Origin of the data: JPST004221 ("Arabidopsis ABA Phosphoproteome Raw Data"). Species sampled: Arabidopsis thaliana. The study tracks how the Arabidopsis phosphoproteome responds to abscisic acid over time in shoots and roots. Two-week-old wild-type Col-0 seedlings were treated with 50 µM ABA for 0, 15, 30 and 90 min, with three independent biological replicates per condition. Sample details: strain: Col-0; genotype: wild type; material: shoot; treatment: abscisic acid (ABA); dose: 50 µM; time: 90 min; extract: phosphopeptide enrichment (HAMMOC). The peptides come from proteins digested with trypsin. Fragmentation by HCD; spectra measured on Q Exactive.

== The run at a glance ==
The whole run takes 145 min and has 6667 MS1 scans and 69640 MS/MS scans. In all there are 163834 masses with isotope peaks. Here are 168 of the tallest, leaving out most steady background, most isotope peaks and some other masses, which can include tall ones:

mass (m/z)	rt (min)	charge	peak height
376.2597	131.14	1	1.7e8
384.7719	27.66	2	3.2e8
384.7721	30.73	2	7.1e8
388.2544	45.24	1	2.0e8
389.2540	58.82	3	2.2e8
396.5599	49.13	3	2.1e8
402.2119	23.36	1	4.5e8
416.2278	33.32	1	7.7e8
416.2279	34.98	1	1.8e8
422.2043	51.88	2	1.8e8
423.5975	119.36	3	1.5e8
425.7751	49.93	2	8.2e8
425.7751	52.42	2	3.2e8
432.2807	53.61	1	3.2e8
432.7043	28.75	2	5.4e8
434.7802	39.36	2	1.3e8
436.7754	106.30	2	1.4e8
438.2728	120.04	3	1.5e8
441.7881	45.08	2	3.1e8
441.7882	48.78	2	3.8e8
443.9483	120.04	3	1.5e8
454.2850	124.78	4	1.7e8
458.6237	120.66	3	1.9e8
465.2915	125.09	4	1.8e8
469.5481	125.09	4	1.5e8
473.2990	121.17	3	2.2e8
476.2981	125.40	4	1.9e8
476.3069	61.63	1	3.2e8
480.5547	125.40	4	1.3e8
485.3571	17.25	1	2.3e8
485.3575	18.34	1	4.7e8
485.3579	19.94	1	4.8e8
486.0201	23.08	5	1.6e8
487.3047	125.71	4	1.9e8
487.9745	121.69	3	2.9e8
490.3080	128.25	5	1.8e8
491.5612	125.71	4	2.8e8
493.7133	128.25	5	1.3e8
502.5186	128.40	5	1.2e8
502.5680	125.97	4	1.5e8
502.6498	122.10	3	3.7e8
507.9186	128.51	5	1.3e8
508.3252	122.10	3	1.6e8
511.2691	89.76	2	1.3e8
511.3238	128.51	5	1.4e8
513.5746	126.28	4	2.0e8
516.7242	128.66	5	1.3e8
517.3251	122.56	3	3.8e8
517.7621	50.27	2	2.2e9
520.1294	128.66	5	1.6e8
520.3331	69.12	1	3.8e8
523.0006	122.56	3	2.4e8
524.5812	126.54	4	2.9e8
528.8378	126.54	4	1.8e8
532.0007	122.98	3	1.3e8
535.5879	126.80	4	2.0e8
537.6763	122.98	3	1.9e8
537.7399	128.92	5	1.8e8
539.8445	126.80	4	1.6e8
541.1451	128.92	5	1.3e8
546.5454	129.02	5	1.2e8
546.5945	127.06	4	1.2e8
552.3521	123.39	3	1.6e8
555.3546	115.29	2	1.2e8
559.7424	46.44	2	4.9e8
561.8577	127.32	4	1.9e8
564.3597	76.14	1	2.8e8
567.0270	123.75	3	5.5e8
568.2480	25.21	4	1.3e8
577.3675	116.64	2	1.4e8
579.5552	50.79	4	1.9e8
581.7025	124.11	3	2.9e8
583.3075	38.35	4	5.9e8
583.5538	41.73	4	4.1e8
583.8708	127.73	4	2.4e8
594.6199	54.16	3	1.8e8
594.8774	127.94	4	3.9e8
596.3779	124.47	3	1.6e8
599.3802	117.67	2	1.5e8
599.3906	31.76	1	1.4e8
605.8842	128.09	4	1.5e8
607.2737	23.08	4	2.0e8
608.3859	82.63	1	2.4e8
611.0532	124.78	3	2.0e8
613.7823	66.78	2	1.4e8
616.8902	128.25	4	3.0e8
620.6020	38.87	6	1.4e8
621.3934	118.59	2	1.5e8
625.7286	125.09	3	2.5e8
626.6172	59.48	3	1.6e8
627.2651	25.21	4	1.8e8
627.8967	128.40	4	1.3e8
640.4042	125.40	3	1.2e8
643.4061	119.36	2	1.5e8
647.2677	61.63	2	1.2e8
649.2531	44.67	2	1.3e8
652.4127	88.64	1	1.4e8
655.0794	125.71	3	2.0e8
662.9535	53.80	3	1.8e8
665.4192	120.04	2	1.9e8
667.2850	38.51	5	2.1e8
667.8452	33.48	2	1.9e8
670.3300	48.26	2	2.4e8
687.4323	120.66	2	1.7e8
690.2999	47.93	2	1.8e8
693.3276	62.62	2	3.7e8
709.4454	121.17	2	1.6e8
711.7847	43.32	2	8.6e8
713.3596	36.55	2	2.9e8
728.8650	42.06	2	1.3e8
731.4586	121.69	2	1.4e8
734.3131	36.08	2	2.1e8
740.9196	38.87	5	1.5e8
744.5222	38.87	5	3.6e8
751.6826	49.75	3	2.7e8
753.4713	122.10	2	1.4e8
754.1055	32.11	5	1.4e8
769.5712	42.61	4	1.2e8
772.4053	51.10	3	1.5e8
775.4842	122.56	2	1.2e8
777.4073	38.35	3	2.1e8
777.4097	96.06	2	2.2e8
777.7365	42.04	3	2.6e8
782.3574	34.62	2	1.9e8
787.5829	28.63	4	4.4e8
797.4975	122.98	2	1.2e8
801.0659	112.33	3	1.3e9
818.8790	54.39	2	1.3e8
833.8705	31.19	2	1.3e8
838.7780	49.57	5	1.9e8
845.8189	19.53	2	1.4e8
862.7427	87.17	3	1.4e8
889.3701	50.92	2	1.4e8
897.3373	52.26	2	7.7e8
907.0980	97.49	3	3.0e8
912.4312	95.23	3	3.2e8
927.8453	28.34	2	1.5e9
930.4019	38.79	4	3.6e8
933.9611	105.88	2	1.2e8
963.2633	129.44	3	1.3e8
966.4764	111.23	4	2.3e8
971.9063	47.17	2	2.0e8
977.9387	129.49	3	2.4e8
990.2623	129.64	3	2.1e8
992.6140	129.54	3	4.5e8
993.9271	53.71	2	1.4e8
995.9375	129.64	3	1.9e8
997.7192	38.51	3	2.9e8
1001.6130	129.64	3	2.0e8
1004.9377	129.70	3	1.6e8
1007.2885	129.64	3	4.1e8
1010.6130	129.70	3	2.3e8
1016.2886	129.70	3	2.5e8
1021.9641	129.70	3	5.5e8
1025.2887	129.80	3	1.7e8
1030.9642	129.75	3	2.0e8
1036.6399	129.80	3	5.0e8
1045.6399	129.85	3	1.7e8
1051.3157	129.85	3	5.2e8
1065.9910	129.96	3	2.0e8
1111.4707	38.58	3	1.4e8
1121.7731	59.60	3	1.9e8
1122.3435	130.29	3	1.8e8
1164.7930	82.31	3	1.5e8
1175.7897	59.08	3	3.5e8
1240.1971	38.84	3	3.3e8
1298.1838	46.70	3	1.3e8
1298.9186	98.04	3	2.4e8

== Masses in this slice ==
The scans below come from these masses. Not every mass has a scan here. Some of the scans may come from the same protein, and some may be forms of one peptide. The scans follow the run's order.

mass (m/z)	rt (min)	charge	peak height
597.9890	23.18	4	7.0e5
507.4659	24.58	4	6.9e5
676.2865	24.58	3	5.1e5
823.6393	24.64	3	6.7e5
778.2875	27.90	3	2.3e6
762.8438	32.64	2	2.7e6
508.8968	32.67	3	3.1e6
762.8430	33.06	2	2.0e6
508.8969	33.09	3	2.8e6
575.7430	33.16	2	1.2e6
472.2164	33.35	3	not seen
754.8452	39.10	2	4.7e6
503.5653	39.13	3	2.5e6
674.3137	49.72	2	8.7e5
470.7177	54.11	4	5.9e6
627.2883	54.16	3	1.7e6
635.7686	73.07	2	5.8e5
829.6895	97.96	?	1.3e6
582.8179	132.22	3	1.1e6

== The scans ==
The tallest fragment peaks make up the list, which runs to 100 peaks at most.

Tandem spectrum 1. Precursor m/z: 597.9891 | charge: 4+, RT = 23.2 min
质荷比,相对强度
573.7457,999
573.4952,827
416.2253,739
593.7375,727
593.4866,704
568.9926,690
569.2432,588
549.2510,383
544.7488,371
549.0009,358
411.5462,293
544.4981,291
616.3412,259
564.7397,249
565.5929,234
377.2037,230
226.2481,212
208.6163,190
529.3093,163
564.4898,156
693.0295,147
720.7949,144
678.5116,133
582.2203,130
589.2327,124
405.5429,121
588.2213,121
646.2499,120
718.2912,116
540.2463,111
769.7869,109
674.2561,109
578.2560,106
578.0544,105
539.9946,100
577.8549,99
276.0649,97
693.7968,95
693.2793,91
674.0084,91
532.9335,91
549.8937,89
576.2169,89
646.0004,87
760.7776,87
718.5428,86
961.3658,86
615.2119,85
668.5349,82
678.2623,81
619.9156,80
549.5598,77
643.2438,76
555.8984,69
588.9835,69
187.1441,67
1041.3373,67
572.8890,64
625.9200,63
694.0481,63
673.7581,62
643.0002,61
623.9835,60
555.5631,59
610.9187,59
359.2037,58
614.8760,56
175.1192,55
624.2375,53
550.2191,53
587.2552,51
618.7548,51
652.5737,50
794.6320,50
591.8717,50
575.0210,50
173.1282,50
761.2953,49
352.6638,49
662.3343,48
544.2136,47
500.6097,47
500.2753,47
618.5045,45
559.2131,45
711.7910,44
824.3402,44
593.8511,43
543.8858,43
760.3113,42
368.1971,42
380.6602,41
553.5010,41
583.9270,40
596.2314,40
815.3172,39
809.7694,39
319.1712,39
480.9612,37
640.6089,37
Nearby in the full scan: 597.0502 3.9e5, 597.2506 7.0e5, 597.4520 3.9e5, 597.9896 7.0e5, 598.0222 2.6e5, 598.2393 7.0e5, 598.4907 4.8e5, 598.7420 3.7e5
Peptide candidates:
1. EGYRSS(ph)DS(ph)DERGHHSLPGSR: 0.30
2. EGYRS(ph)SDS(ph)DERGHHSLPGSR: 0.25
3. EGYRS(ph)S(ph)DSDERGHHSLPGSR: 0.25
The doubt is over which residue is modified.
Source protein: cyclin-dependent kinase (AT9943_LOCUS4874, A0A7G2E4R9), if the peptide is right
Matched peaks, taking the likeliest candidate: 175.1192 [y1]; 208.6163 [y4²⁺]; 319.1712 [y3]; 368.1971 [y7-H2O²⁺]; 377.2037 [y7²⁺]; 411.5462 [y11³⁺]; 416.2253 [y4]; 529.3093 [y5]; 573.4952 [precursor-H3PO4⁴⁺]; 573.7457 [precursor-H3PO4⁴⁺ 13C]; 591.8717 [b14³⁺]; 593.4866 [precursor-H2O⁴⁺]; 593.7375 [precursor-NH3⁴⁺]; 616.3412 [y6]; 769.7869 [b13-H3PO4²⁺]; 809.7694 [b13-H2O²⁺]

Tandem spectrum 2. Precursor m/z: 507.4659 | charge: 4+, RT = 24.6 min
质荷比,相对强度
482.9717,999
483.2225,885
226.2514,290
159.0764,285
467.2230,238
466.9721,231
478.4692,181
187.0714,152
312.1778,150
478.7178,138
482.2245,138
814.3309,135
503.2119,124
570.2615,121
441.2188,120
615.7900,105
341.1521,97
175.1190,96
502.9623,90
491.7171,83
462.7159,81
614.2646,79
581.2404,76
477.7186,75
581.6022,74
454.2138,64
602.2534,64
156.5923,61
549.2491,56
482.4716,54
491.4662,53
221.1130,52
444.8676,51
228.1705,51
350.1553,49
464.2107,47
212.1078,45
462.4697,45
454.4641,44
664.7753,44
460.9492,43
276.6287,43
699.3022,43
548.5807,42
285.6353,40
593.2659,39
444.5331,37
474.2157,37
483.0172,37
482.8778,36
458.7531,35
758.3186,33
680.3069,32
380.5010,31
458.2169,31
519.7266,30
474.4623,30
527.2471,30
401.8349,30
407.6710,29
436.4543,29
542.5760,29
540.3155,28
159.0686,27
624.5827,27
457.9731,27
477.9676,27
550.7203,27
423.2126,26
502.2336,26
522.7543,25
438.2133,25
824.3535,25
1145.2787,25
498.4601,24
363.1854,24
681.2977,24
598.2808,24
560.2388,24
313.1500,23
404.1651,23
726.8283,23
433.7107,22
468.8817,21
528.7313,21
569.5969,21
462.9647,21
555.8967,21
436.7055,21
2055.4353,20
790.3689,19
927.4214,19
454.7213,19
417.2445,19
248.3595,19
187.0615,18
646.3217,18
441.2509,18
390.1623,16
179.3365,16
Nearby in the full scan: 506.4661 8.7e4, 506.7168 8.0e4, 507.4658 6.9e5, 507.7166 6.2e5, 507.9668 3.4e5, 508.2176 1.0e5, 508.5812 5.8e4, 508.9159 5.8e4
Peptide candidates:
1. DAVKS(ph)DKM(ox)EIDEEEHR: 0.99
Source protein: cyclin-dependent kinase (AT9943_LOCUS4874, A0A7G2E4R9)
Matched peaks: 156.5923 [y2²⁺]; 159.0764 [a2]; 175.1190 [y1]; 187.0714 [b2]; 212.1078 [y3-H2O²⁺]; 221.1130 [y3²⁺]; 228.1705 [int VK]; 276.6287 [y4-H2O²⁺]; 285.6353 [y4²⁺]; 312.1778 [y2]; 341.1521 [y5-H2O²⁺]; 350.1553 [y5²⁺]; 401.8349 [y9³⁺]; 404.1651 [b7-NH3²⁺]; 407.6710 [y6²⁺]; 423.2126 [y3-H2O]; 441.2188 [y3]; 444.5331 [y10³⁺]; 444.8676 [y10³⁺ 13C]; 460.9492 [y14⁴⁺]; 464.2107 [y7²⁺]; 482.8778 [y11³⁺]; 482.9717 [precursor-H3PO4⁴⁺]; 483.2225 [precursor-H3PO4⁴⁺ 13C]; 491.4662 [precursor-CH4SO⁴⁺]; 491.7171 [precursor-CH4SO⁴⁺ 13C]; 502.9623 [precursor-H2O⁴⁺]; 503.2119 [precursor-NH3⁴⁺]; 519.7266 [y8-H2O²⁺]; 528.7313 [y8²⁺]; 550.7203 [b9²⁺]; 570.2615 [y4]; 581.2404 [b5]; 598.2808 [b6-H3PO4]; 602.2534 [y9²⁺]; 614.2646 [y14³⁺]; 615.7900 [b11-H3PO4²⁺]; 664.7753 [b11²⁺]; 680.3069 [b12-H3PO4²⁺]; 681.2977 [y5-H2O]; 699.3022 [y5]; 758.3186 [y12-H3PO4²⁺]; 814.3309 [y6]; 824.3535 [b7]; 927.4214 [y7]

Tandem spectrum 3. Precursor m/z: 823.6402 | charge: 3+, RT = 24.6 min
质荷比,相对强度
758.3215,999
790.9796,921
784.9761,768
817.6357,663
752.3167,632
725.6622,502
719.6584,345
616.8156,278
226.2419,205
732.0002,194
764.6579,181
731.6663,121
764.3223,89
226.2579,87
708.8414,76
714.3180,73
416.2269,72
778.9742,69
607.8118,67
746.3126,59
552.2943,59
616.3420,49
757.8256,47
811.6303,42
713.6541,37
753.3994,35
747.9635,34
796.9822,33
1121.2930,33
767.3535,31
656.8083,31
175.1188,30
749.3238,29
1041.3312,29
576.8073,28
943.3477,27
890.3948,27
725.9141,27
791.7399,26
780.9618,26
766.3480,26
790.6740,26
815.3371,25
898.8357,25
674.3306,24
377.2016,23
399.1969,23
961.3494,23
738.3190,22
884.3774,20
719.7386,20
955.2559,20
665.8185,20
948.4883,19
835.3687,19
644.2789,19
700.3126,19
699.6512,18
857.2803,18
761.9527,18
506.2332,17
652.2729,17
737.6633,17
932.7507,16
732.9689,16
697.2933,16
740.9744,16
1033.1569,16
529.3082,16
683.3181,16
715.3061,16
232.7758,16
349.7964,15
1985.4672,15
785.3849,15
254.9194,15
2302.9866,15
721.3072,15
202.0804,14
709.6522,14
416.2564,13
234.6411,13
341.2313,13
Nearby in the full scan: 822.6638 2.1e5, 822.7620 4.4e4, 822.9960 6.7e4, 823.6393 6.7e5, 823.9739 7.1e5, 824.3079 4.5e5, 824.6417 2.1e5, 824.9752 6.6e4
Peptide candidates:
1. EGYRS(ph)S(ph)DS(ph)DERGHHSLPGSR: 0.95
Source protein: cyclin-dependent kinase (AT9943_LOCUS4874, A0A7G2E4R9)
Matched peaks: 175.1188 [y1]; 377.2016 [y7²⁺]; 399.1969 [y4-NH3]; 416.2269 [y4]; 506.2332 [b4]; 529.3082 [y5]; 552.2943 [y10²⁺]; 607.8118 [y11-H2O²⁺]; 616.3420 [y6]; 616.8156 [y11²⁺]; 665.8185 [y12-NH3²⁺]; 674.3306 [y12²⁺]; 708.8414 [y13-H3PO4²⁺]; 749.3238 [y13-NH3²⁺]; 753.3994 [y7]; 757.8256 [y13²⁺]; 766.3480 [y14-H3PO4²⁺]; 790.9796 [precursor-H3PO4³⁺]; 815.3371 [y14²⁺]; 817.6357 [precursor-H2O³⁺]; 857.2803 [b7-H3PO4]; 898.8357 [y15²⁺]; 955.2559 [b7]

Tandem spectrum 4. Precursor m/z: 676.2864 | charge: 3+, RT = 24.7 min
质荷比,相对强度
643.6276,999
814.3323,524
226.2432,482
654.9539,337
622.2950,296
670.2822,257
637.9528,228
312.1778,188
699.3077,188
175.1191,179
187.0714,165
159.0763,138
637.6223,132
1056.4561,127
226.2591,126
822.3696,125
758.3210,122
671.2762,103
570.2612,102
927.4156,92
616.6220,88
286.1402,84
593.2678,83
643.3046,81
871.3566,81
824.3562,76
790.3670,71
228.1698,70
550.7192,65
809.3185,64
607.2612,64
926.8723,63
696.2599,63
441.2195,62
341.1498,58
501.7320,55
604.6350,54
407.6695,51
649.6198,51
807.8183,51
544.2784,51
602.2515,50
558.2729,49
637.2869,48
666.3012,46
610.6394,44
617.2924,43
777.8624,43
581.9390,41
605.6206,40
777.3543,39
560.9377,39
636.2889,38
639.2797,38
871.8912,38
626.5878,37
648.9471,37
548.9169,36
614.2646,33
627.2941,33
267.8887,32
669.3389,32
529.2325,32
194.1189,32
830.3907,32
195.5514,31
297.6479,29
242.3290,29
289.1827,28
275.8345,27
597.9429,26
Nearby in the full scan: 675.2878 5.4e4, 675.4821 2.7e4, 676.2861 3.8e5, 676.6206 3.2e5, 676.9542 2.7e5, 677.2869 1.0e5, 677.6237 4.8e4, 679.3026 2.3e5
Same neutral mass as scan 2, in a different charge state and at about the same time. Recurring here: that scan's y3, y4, y5, y6, y6²⁺, y7, y9²⁺ and y14³⁺.
Peptide candidates:
1. DAVKS(ph)DKM(ox)EIDEEEHR: 0.99
Source protein: cyclin-dependent kinase (AT9943_LOCUS4874, A0A7G2E4R9)
Matched peaks: 159.0763 [a2]; 175.1191 [y1]; 187.0714 [b2]; 228.1698 [int VK]; 286.1402 [b3]; 312.1778 [y2]; 341.1498 [y5-H2O²⁺]; 407.6695 [y6²⁺]; 441.2195 [y3]; 501.7320 [b9-H3PO4²⁺]; 550.7192 [b9²⁺]; 558.2729 [b10-H3PO4²⁺]; 570.2612 [y4]; 602.2515 [y9²⁺]; 607.2612 [b10²⁺]; 614.2646 [y14³⁺]; 643.6276 [precursor-H3PO4³⁺]; 654.9539 [precursor-CH4SO³⁺]; 666.3012 [y10²⁺]; 670.2822 [precursor-H2O³⁺]; 696.2599 [b6]; 699.3077 [y5]; 758.3210 [y12-H3PO4²⁺]; 814.3323 [y6]; 822.3696 [y13-H3PO4²⁺]; 824.3562 [b7]; 871.3566 [y13²⁺]; 926.8723 [b15²⁺]; 927.4156 [y7]; 1056.4561 [y8]

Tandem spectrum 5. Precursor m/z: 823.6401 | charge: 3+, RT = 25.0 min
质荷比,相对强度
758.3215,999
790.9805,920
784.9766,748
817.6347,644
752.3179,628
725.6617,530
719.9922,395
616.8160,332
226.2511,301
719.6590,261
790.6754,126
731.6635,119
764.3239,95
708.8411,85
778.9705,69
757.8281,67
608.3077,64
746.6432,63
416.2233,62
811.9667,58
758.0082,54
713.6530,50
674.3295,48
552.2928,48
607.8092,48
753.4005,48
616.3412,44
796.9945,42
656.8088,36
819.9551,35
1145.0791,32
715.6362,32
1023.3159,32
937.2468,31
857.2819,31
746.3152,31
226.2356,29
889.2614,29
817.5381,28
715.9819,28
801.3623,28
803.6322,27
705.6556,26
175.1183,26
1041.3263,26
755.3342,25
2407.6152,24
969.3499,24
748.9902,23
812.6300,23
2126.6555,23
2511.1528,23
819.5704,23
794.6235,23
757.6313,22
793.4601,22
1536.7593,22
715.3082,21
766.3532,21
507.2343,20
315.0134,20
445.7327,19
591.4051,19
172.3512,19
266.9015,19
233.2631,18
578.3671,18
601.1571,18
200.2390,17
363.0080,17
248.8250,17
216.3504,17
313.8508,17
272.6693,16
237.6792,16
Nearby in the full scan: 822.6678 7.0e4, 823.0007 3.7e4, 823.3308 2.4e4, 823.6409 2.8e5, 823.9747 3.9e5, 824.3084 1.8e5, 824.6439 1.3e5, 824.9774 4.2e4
Same precursor as scan 3 and at about the same time. Recurring here: scan 3's y1, y4, y6, y7, y10²⁺, y11²⁺, y12²⁺ and y13²⁺.
Peptide candidates:
1. EGYRS(ph)S(ph)DS(ph)DERGHHSLPGSR: 0.50
2. EGY(ph)RS(ph)SDS(ph)DERGHHSLPGSR: 0.30
3. EGY(ph)RSS(ph)DS(ph)DERGHHSLPGSR: 0.15
The doubt is over which residue is modified.
Source protein: cyclin-dependent kinase (AT9943_LOCUS4874, A0A7G2E4R9)
Matched peaks, taking the likeliest candidate: 175.1183 [y1]; 416.2233 [y4]; 445.7327 [y8²⁺]; 552.2928 [y10²⁺]; 607.8092 [y11-H2O²⁺]; 608.3077 [y11-NH3²⁺]; 616.3412 [y6]; 616.8160 [y11²⁺]; 674.3295 [y12²⁺]; 708.8411 [y13-H3PO4²⁺]; 753.4005 [y7]; 757.8281 [y13²⁺]; 766.3532 [y14-H3PO4²⁺]; 790.9805 [precursor-H3PO4³⁺]; 817.6347 [precursor-H2O³⁺]; 857.2819 [b7-H3PO4]; 937.2468 [b7-H2O]

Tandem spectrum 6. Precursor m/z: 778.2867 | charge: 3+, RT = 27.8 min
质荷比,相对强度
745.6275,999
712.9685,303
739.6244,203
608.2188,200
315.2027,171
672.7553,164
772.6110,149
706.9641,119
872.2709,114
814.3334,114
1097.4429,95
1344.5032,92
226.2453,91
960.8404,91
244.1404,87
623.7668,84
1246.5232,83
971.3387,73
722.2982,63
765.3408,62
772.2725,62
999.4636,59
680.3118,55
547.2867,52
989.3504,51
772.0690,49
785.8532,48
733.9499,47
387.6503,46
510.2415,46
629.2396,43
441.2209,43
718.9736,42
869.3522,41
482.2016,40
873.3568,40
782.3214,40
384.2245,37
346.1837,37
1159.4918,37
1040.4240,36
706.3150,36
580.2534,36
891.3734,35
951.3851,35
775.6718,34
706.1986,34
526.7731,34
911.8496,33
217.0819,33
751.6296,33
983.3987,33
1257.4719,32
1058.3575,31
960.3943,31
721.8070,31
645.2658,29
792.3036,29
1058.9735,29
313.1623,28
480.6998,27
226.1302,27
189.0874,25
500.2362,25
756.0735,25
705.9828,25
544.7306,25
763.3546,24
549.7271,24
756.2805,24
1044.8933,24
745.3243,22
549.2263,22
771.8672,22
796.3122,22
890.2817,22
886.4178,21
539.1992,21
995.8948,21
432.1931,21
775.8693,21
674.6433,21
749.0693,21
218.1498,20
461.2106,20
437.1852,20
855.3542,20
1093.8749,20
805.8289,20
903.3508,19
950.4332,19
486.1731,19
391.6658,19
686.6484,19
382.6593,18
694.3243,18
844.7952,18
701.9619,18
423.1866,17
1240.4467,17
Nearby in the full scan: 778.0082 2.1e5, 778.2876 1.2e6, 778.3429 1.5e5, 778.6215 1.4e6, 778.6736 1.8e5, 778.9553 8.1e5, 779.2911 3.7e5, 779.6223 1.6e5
Peptide candidates:
1. RSS(ph)QS(ph)PSVSC(cam)GGNSHYS(ph)PAK: 0.70
2. RS(ph)SQS(ph)PSVSC(cam)GGNSHYS(ph)PAK: 0.30
The doubt is over which residue is modified.
Source protein: cyclin-dependent kinase (AT9943_LOCUS4874, A0A7G2E4R9)
Matched peaks, taking the likeliest candidate: 218.1498 [y2]; 226.1302 [b2-H2O]; 244.1404 [b2]; 313.1623 [b3-H3PO4]; 315.2027 [y3]; 382.6593 [y6-H2O²⁺]; 384.2245 [y4-H3PO4]; 391.6658 [y6²⁺]; 441.2209 [b4-H3PO4]; 482.2016 [y4]; 486.1731 [b8-H2O²⁺]; 500.2362 [y10-H3PO4²⁺]; 539.1992 [b4]; 547.2867 [y5-H3PO4]; 549.2263 [y10²⁺]; 549.7271 [y10²⁺ 13C]; 580.2534 [y11-H3PO4²⁺]; 608.2188 [b5-H3PO4]; 623.7668 [y12-H3PO4²⁺]; 629.2396 [y11²⁺]; 645.2658 [y5]; 672.7553 [y12²⁺]; 706.1986 [b5]; 745.6275 [precursor-H3PO4³⁺]; 765.3408 [y15-H3PO4²⁺]; 772.6110 [precursor-NH3³⁺]; 782.3214 [y6]; 792.3036 [b7-H3PO4]; 814.3334 [y15²⁺]; 844.7952 [b15²⁺]; 869.3522 [y7]; 872.2709 [b7-H2O]; 890.2817 [b7]; 891.3734 [b8-H3PO4]; 960.8404 [b17-H3PO4²⁺]; 971.3387 [b8-H2O]; 983.3987 [y8]; 989.3504 [b8]; 999.4636 [y10-H3PO4]; 1040.4240 [y9]; 1044.8933 [b19-H3PO4²⁺]; 1058.3575 [b18²⁺]; 1093.8749 [b19²⁺]; 1097.4429 [y10]; 1159.4918 [y11-H3PO4]; 1240.4467 [y11-NH3]; 1246.5232 [y12-H3PO4]; 1257.4719 [y11]; 1344.5032 [y12]

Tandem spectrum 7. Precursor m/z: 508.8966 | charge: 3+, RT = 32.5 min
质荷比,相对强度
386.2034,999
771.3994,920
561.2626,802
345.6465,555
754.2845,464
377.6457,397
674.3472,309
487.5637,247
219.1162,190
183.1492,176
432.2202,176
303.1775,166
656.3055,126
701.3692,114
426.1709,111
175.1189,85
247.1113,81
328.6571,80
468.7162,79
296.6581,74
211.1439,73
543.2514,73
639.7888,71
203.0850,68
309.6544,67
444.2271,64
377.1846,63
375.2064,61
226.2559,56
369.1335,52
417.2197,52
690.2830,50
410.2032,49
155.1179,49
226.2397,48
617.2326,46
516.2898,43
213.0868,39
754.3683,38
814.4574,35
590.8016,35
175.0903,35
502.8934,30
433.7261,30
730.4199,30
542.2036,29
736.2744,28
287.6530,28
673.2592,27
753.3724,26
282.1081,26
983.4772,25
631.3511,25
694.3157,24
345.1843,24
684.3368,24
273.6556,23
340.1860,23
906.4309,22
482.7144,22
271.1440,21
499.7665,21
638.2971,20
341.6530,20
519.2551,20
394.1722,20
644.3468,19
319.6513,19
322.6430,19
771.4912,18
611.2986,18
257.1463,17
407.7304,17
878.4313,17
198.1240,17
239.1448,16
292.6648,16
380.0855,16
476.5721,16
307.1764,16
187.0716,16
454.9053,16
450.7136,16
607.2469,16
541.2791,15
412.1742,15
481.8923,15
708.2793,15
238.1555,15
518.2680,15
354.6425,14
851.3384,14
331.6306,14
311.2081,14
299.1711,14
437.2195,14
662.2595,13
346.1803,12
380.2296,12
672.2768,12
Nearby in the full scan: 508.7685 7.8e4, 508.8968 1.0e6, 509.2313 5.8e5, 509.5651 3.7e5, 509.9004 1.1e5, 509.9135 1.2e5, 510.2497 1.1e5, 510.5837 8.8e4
Peptide candidates:
1. M(ox)VKS(ph)PDPLEEQR: 0.99
Source protein: cyclin-dependent kinase (AT9943_LOCUS4874, A0A7G2E4R9)
Matched peaks: 175.1189 [y1]; 183.1492 [int PL-CO]; 211.1439 [int PL]; 213.0868 [int PD]; 219.1162 [a2]; 247.1113 [b2]; 271.1440 [b5-H3PO4²⁺]; 303.1775 [y2]; 311.2081 [b3-CH4SO]; 328.6571 [b6-H3PO4²⁺]; 340.1860 [int PLE]; 369.1335 [b6-NH3²⁺]; 375.2064 [b3]; 377.1846 [b7-H3PO4²⁺]; 377.6457 [b6²⁺]; 380.0855 [int S(ph)PD]; 386.2034 [y6²⁺]; 426.1709 [b7²⁺]; 432.2202 [y3]; 433.7261 [b8-H3PO4²⁺]; 444.2271 [b4-H3PO4]; 482.7144 [b8²⁺]; 487.5637 [precursor-CH4SO³⁺]; 502.8934 [precursor-H2O³⁺]; 541.2791 [b5-H3PO4]; 542.2036 [b4]; 543.2514 [y4-H2O]; 561.2626 [y4]; 590.8016 [y10-H3PO4²⁺]; 639.7888 [y10²⁺]; 656.3055 [b6-H3PO4]; 674.3472 [y5]; 690.2830 [b6-CH4SO]; 736.2744 [b6-H2O]; 754.2845 [b6]; 754.3683 [y6-NH3]; 771.3994 [y6]; 851.3384 [b7]; 983.4772 [y8]

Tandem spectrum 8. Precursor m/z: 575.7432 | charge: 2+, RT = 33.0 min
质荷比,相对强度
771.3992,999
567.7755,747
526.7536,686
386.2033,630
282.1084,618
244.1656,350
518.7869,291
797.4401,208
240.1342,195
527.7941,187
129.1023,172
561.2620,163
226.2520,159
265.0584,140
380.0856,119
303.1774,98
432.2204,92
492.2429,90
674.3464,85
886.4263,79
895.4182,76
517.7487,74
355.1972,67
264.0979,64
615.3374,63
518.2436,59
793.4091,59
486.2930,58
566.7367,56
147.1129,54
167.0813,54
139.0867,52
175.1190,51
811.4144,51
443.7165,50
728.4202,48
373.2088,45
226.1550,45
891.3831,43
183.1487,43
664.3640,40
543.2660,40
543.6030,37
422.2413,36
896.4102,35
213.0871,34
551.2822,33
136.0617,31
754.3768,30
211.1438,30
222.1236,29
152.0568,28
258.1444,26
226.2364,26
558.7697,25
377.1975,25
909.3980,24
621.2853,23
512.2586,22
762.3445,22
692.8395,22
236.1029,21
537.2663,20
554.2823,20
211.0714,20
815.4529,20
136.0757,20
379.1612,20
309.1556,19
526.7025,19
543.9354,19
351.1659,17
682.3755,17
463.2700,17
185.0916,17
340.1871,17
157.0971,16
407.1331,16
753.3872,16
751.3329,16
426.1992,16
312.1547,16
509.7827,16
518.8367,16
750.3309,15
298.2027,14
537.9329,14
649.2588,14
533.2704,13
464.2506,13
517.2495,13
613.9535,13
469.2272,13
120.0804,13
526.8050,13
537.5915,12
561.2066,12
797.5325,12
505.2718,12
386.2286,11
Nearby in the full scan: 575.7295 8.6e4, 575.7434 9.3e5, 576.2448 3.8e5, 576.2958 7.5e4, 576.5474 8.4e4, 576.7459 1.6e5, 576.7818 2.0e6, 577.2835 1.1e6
Compared with scan 7, this peptide measures about 374.20 Da lighter. Recurring here: scan 7's y1, y2, y3, y4, y5, y6 and y6²⁺. Shifted by that mass: scan 7's b6 to 380.0856 (b3 here).
Peptide candidates:
1. S(ph)PDPLEEQR: 0.99
Source protein: cyclin-dependent kinase (AT9943_LOCUS4874, A0A7G2E4R9)
Matched peaks: 167.0813 [b2-H3PO4]; 175.1190 [y1]; 183.1487 [int PL-CO]; 185.0916 [int PD-CO]; 211.1438 [int PL]; 213.0871 [int PD]; 265.0584 [b2]; 282.1084 [b3-H3PO4]; 303.1774 [y2]; 340.1871 [int PLE]; 377.1975 [y6-H2O²⁺]; 379.1612 [b4-H3PO4]; 380.0856 [b3]; 386.2033 [y6²⁺]; 432.2204 [y3]; 443.7165 [y7²⁺]; 469.2272 [int PLEE]; 492.2429 [y8²⁺]; 526.7536 [precursor-H3PO4²⁺]; 561.2620 [y4]; 566.7367 [precursor-H2O²⁺]; 621.2853 [b6-H3PO4]; 674.3464 [y5]; 750.3309 [b7-H3PO4]; 753.3872 [y6-H2O]; 754.3768 [y6-NH3]; 771.3992 [y6]; 886.4263 [y7]

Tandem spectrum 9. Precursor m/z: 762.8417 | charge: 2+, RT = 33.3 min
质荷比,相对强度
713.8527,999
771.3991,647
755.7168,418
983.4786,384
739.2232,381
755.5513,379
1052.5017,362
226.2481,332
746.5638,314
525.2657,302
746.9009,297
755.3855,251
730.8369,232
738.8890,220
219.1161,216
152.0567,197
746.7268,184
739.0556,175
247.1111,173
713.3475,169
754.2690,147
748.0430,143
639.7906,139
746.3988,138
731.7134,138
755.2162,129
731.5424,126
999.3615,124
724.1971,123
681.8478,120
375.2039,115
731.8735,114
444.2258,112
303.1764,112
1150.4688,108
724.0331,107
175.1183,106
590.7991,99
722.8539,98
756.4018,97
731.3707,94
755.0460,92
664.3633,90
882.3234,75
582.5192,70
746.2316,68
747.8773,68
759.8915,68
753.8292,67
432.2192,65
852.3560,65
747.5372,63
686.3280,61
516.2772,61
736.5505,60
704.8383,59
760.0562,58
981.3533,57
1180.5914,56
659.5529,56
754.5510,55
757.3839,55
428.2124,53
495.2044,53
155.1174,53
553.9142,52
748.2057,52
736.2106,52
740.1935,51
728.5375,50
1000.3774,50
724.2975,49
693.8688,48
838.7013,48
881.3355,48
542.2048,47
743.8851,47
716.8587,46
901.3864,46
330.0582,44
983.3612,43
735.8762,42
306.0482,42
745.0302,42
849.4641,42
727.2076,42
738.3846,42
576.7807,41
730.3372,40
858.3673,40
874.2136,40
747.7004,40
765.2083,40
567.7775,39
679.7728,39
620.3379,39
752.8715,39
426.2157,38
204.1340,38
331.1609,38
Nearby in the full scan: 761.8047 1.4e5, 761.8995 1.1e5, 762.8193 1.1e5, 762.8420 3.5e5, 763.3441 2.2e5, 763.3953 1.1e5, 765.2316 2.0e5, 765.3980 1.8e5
Same neutral mass as scan 7, in a different charge state. Recurring here: scan 7's b3, b4, y1, y2, y3, y6, y8 and y10²⁺.
Peptide candidates:
1. M(ox)VKS(ph)PDPLEEQR: 0.99
Source protein: cyclin-dependent kinase (AT9943_LOCUS4874, A0A7G2E4R9)
Matched peaks: 175.1183 [y1]; 219.1161 [a2]; 247.1111 [b2]; 303.1764 [y2]; 375.2039 [b3]; 432.2192 [y3]; 444.2258 [b4-H3PO4]; 542.2048 [b4]; 590.7991 [y10-H3PO4²⁺]; 639.7906 [y10²⁺]; 713.8527 [precursor-H3PO4²⁺]; 730.8369 [precursor-CH4SO²⁺]; 753.8292 [precursor-H2O²⁺]; 771.3991 [y6]; 983.4786 [y8]; 1052.5017 [y9-H3PO4]; 1150.4688 [y9]; 1180.5914 [y10-H3PO4]

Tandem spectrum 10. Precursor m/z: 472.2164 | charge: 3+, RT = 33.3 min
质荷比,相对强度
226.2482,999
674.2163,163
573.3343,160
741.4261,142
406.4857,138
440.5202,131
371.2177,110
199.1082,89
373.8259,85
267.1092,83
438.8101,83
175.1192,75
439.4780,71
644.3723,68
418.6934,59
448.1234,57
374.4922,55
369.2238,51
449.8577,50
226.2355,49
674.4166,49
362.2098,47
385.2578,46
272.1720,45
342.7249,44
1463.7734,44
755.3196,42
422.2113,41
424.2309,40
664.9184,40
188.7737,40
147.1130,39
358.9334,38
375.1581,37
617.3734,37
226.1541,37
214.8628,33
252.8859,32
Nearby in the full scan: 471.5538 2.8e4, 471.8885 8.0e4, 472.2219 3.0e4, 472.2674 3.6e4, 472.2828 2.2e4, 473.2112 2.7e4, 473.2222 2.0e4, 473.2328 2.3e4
Peptide candidates:
1. HET(ph)PEPASTPLR: 0.99
Source protein: cyclin-dependent kinase (AT9943_LOCUS4874, A0A7G2E4R9)
Matched peaks: 175.1192 [y1]; 267.1092 [b2]; 362.2098 [y7-H2O²⁺]; 371.2177 [y7²⁺]; 385.2578 [y3]; 448.1234 [b3]; 573.3343 [y5]; 644.3723 [y6]; 674.2163 [b5]; 741.4261 [y7]

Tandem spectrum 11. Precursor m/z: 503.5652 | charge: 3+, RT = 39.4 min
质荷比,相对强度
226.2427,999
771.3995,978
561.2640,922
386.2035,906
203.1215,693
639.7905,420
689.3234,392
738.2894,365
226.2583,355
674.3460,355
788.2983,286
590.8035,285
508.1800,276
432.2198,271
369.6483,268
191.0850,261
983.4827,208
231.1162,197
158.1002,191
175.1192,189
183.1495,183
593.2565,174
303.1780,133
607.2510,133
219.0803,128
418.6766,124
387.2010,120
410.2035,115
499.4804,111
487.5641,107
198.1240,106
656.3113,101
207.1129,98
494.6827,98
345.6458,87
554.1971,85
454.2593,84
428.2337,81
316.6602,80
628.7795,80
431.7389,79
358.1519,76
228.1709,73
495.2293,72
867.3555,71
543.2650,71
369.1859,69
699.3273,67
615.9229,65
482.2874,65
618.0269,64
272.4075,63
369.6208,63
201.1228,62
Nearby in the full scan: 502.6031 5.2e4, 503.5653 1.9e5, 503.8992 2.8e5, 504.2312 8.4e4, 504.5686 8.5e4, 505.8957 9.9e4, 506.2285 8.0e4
Relative to scan 7, this peptide measures about 15.99 Da lighter. Shared peaks include that scan's y2, y3, y4, y5, y6, y6²⁺, y8 and y10²⁺. Moved by the same mass, divided by the ion's charge: scan 7's b2 to 231.1162, b6 to 738.2894, b6²⁺ to 369.6483.
Peptide candidates:
1. MVKS(ph)PDPLEEQR: 0.99
Source protein: cyclin-dependent kinase (AT9943_LOCUS4874, A0A7G2E4R9)
Matched peaks: 175.1192 [y1]; 203.1215 [a2]; 228.1709 [int VK]; 231.1162 [b2]; 303.1780 [y2]; 369.1859 [b7-H3PO4²⁺]; 369.6483 [b6²⁺]; 386.2035 [y6²⁺]; 428.2337 [b4-H3PO4]; 432.2198 [y3]; 508.1800 [int KS(ph)PD]; 561.2640 [y4]; 590.8035 [y10-H3PO4²⁺]; 639.7905 [y10²⁺]; 674.3460 [y5]; 689.3234 [y11²⁺]; 738.2894 [b6]; 771.3995 [y6]; 983.4827 [y8]

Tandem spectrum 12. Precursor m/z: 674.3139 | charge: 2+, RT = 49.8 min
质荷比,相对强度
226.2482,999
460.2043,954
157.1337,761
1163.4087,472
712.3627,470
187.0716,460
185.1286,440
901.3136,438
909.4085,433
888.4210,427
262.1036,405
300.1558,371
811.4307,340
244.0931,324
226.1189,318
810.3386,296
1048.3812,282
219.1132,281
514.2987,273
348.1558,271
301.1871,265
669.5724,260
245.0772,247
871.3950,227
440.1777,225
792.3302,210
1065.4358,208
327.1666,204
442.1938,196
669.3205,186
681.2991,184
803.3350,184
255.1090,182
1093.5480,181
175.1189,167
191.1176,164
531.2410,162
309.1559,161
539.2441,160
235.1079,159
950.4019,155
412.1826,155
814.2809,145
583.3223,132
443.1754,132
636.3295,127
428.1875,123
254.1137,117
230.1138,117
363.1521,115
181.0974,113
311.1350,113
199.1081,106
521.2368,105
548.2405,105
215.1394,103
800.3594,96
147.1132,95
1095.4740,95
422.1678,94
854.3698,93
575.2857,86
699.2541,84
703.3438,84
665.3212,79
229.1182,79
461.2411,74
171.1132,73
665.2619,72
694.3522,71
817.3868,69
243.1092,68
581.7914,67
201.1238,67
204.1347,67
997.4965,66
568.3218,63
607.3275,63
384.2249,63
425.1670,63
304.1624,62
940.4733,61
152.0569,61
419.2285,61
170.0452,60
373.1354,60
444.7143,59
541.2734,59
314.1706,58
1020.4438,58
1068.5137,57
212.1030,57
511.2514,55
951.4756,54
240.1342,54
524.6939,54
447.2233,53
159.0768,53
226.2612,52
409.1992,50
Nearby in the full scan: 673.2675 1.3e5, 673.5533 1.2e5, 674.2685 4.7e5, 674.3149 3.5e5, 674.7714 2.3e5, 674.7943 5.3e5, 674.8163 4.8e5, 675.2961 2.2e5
Peptide candidates:
1. FAELNQNAPTQD: 0.99
Source protein: Mitochondrial import inner membrane translocase subunit TIM9 (TIM9, Q9XGX9)
Matched peaks: 191.1176 [a2]; 219.1132 [b2]; 244.0931 [y2-H2O]; 245.0772 [y2-NH3]; 262.1036 [y2]; 309.1559 [int PTQ-H2O]; 314.1706 [int AEL]; 327.1666 [int PTQ]; 348.1558 [b3]; 363.1521 [y3]; 428.1875 [int NQNA]; 442.1938 [y4-H2O]; 443.1754 [y4-NH3]; 460.2043 [y4]; 461.2411 [b4]; 531.2410 [y5]; 575.2857 [b5]; 703.3438 [b6]; 800.3594 [b7-NH3]; 817.3868 [b7]; 871.3950 [b8-NH3]; 888.4210 [b8]; 1068.5137 [b10-H2O]

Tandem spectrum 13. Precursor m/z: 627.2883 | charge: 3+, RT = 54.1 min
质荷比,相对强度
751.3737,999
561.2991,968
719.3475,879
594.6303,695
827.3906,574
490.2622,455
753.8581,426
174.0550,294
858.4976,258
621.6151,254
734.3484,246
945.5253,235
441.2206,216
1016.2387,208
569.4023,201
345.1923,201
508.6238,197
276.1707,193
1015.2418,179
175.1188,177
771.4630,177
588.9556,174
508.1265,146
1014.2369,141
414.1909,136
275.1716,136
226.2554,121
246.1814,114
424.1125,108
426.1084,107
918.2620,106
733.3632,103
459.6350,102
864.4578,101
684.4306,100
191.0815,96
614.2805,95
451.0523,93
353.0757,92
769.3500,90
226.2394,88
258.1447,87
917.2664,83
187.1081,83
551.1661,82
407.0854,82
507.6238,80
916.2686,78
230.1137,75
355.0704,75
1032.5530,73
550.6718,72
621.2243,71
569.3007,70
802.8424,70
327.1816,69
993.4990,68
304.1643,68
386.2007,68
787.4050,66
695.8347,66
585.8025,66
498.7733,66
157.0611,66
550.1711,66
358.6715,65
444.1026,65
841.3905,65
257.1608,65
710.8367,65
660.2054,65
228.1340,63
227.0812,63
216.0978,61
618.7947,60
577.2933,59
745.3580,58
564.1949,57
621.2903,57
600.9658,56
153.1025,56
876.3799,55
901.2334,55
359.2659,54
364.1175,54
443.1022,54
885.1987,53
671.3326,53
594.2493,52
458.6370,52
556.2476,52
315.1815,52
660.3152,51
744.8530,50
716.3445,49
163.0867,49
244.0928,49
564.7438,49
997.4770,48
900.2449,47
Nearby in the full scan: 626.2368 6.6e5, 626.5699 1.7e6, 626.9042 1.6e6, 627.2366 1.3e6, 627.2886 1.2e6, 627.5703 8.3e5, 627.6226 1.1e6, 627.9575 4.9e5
Peptide candidates:
1. KFS(ph)PIVWDRDDHER: 0.99
Source protein: cyclin-dependent kinase (AT9943_LOCUS4874, A0A7G2E4R9)
Matched peaks: 175.1188 [y1]; 276.1707 [b2]; 304.1643 [y2]; 345.1923 [b3-H3PO4]; 414.1909 [y6²⁺]; 441.2206 [y3]; 556.2476 [y4]; 564.7438 [y8²⁺]; 594.6303 [precursor-H3PO4³⁺]; 614.2805 [y9²⁺]; 621.2903 [precursor-H2O³⁺]; 621.6151 [precursor-NH3³⁺]; 671.3326 [b11-H3PO4²⁺]; 710.8367 [y11-NH3²⁺]; 719.3475 [y11²⁺]; 753.8581 [y12-H3PO4²⁺]; 802.8424 [y12²⁺]; 876.3799 [y13²⁺]

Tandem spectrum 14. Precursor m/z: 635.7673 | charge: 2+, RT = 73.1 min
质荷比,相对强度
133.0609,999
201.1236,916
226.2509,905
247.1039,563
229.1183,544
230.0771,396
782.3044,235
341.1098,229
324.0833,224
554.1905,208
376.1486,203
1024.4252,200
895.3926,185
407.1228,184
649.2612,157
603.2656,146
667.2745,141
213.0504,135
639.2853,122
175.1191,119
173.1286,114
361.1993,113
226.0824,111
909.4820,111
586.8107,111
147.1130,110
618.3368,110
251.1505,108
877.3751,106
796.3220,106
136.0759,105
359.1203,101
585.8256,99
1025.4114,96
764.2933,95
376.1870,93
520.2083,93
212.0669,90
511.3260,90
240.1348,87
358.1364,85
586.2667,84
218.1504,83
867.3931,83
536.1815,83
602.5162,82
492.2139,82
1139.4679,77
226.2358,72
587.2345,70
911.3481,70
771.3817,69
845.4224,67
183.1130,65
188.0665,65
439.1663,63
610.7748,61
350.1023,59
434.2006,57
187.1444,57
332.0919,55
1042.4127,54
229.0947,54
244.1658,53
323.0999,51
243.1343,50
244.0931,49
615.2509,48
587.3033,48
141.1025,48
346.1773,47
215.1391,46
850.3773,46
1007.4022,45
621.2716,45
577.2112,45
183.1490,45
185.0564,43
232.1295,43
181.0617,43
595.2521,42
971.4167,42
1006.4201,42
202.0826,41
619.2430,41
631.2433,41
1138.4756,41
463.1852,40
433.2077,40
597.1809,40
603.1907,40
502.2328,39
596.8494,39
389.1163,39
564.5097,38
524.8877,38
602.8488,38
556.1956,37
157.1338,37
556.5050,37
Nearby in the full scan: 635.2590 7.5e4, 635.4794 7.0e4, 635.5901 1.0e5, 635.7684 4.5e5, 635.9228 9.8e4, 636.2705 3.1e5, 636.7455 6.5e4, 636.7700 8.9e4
Peptide candidates:
1. DLFGSM(ox)DIENN: 0.99
Source protein: RNApolymerase 14 kDa subunit (RPC14, A8MRK9)
Matched peaks: 133.0609 [y1]; 201.1236 [a2]; 215.1391 [int IE-CO]; 226.0824 [int EN-H2O]; 229.0947 [y2-H2O]; 229.1183 [b2]; 230.0771 [y2-NH3]; 243.1343 [int IE]; 244.0931 [int EN]; 247.1039 [y2]; 332.0919 [int SM(ox)D-H2O]; 350.1023 [int SM(ox)D]; 358.1364 [y3-H2O]; 359.1203 [y3-NH3]; 376.1486 [y3]; 376.1870 [b3]; 407.1228 [int GSM(ox)D]; 433.2077 [b4]; 439.1663 [int FGSM(ox)]; 463.1852 [int SM(ox)DI]; 502.2328 [b5-H2O]; 587.2345 [y5-NH3]; 639.2853 [a6]; 649.2612 [b6-H2O]; 667.2745 [b6]; 764.2933 [b7-H2O]; 782.3044 [b7]; 867.3931 [a8]; 877.3751 [b8-H2O]; 895.3926 [b8]; 1006.4201 [b9-H2O]; 1024.4252 [b9]; 1042.4127 [y9]; 1138.4756 [b10]

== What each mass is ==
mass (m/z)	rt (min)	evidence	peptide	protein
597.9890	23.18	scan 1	EGYRSS(ph)DS(ph)DERGHHSLPGSR (only a guess)	cyclin-dependent kinase (A0A7G2E4R9), if the peptide is right
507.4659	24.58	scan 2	DAVKS(ph)DKM(ox)EIDEEEHR	cyclin-dependent kinase (A0A7G2E4R9)
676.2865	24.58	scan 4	DAVKS(ph)DKM(ox)EIDEEEHR	cyclin-dependent kinase (A0A7G2E4R9)
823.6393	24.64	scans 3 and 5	EGYRS(ph)S(ph)DS(ph)DERGHHSLPGSR	cyclin-dependent kinase (A0A7G2E4R9)
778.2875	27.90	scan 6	RSS(ph)QS(ph)PSVSC(cam)GGNSHYS(ph)PAK (site uncertain)	cyclin-dependent kinase (A0A7G2E4R9)
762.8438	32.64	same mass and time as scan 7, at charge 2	M(ox)VKS(ph)PDPLEEQR	cyclin-dependent kinase (A0A7G2E4R9)
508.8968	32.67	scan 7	M(ox)VKS(ph)PDPLEEQR	cyclin-dependent kinase (A0A7G2E4R9)
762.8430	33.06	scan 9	M(ox)VKS(ph)PDPLEEQR	cyclin-dependent kinase (A0A7G2E4R9)
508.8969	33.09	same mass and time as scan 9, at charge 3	M(ox)VKS(ph)PDPLEEQR	cyclin-dependent kinase (A0A7G2E4R9)
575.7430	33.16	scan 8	S(ph)PDPLEEQR	cyclin-dependent kinase (A0A7G2E4R9)
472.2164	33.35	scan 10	HET(ph)PEPASTPLR	cyclin-dependent kinase (A0A7G2E4R9)
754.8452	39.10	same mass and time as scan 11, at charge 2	MVKS(ph)PDPLEEQR	cyclin-dependent kinase (A0A7G2E4R9)
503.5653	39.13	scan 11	MVKS(ph)PDPLEEQR	cyclin-dependent kinase (A0A7G2E4R9)
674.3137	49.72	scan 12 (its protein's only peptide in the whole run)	FAELNQNAPTQD	TIM9 (rests on one peptide)
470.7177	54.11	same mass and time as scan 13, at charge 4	KFS(ph)PIVWDRDDHER	cyclin-dependent kinase (A0A7G2E4R9)
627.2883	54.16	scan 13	KFS(ph)PIVWDRDDHER	cyclin-dependent kinase (A0A7G2E4R9)
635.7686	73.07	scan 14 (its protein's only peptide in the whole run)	DLFGSM(ox)DIENN	RPC14 (rests on one peptide)
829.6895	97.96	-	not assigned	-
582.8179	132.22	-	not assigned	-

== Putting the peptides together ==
- Scans 2, 3, 4, 5, 6, 7, 8, 9, 10, 11 and 13: 7 peptides of cyclin-dependent kinase (AT9943_LOCUS4874, A0A7G2E4R9). These scans cover residues 150-163, 187-206, 320-339, 346-361, 381-392 and 725-736 of its 760 residues. Scan 1 may belong here too.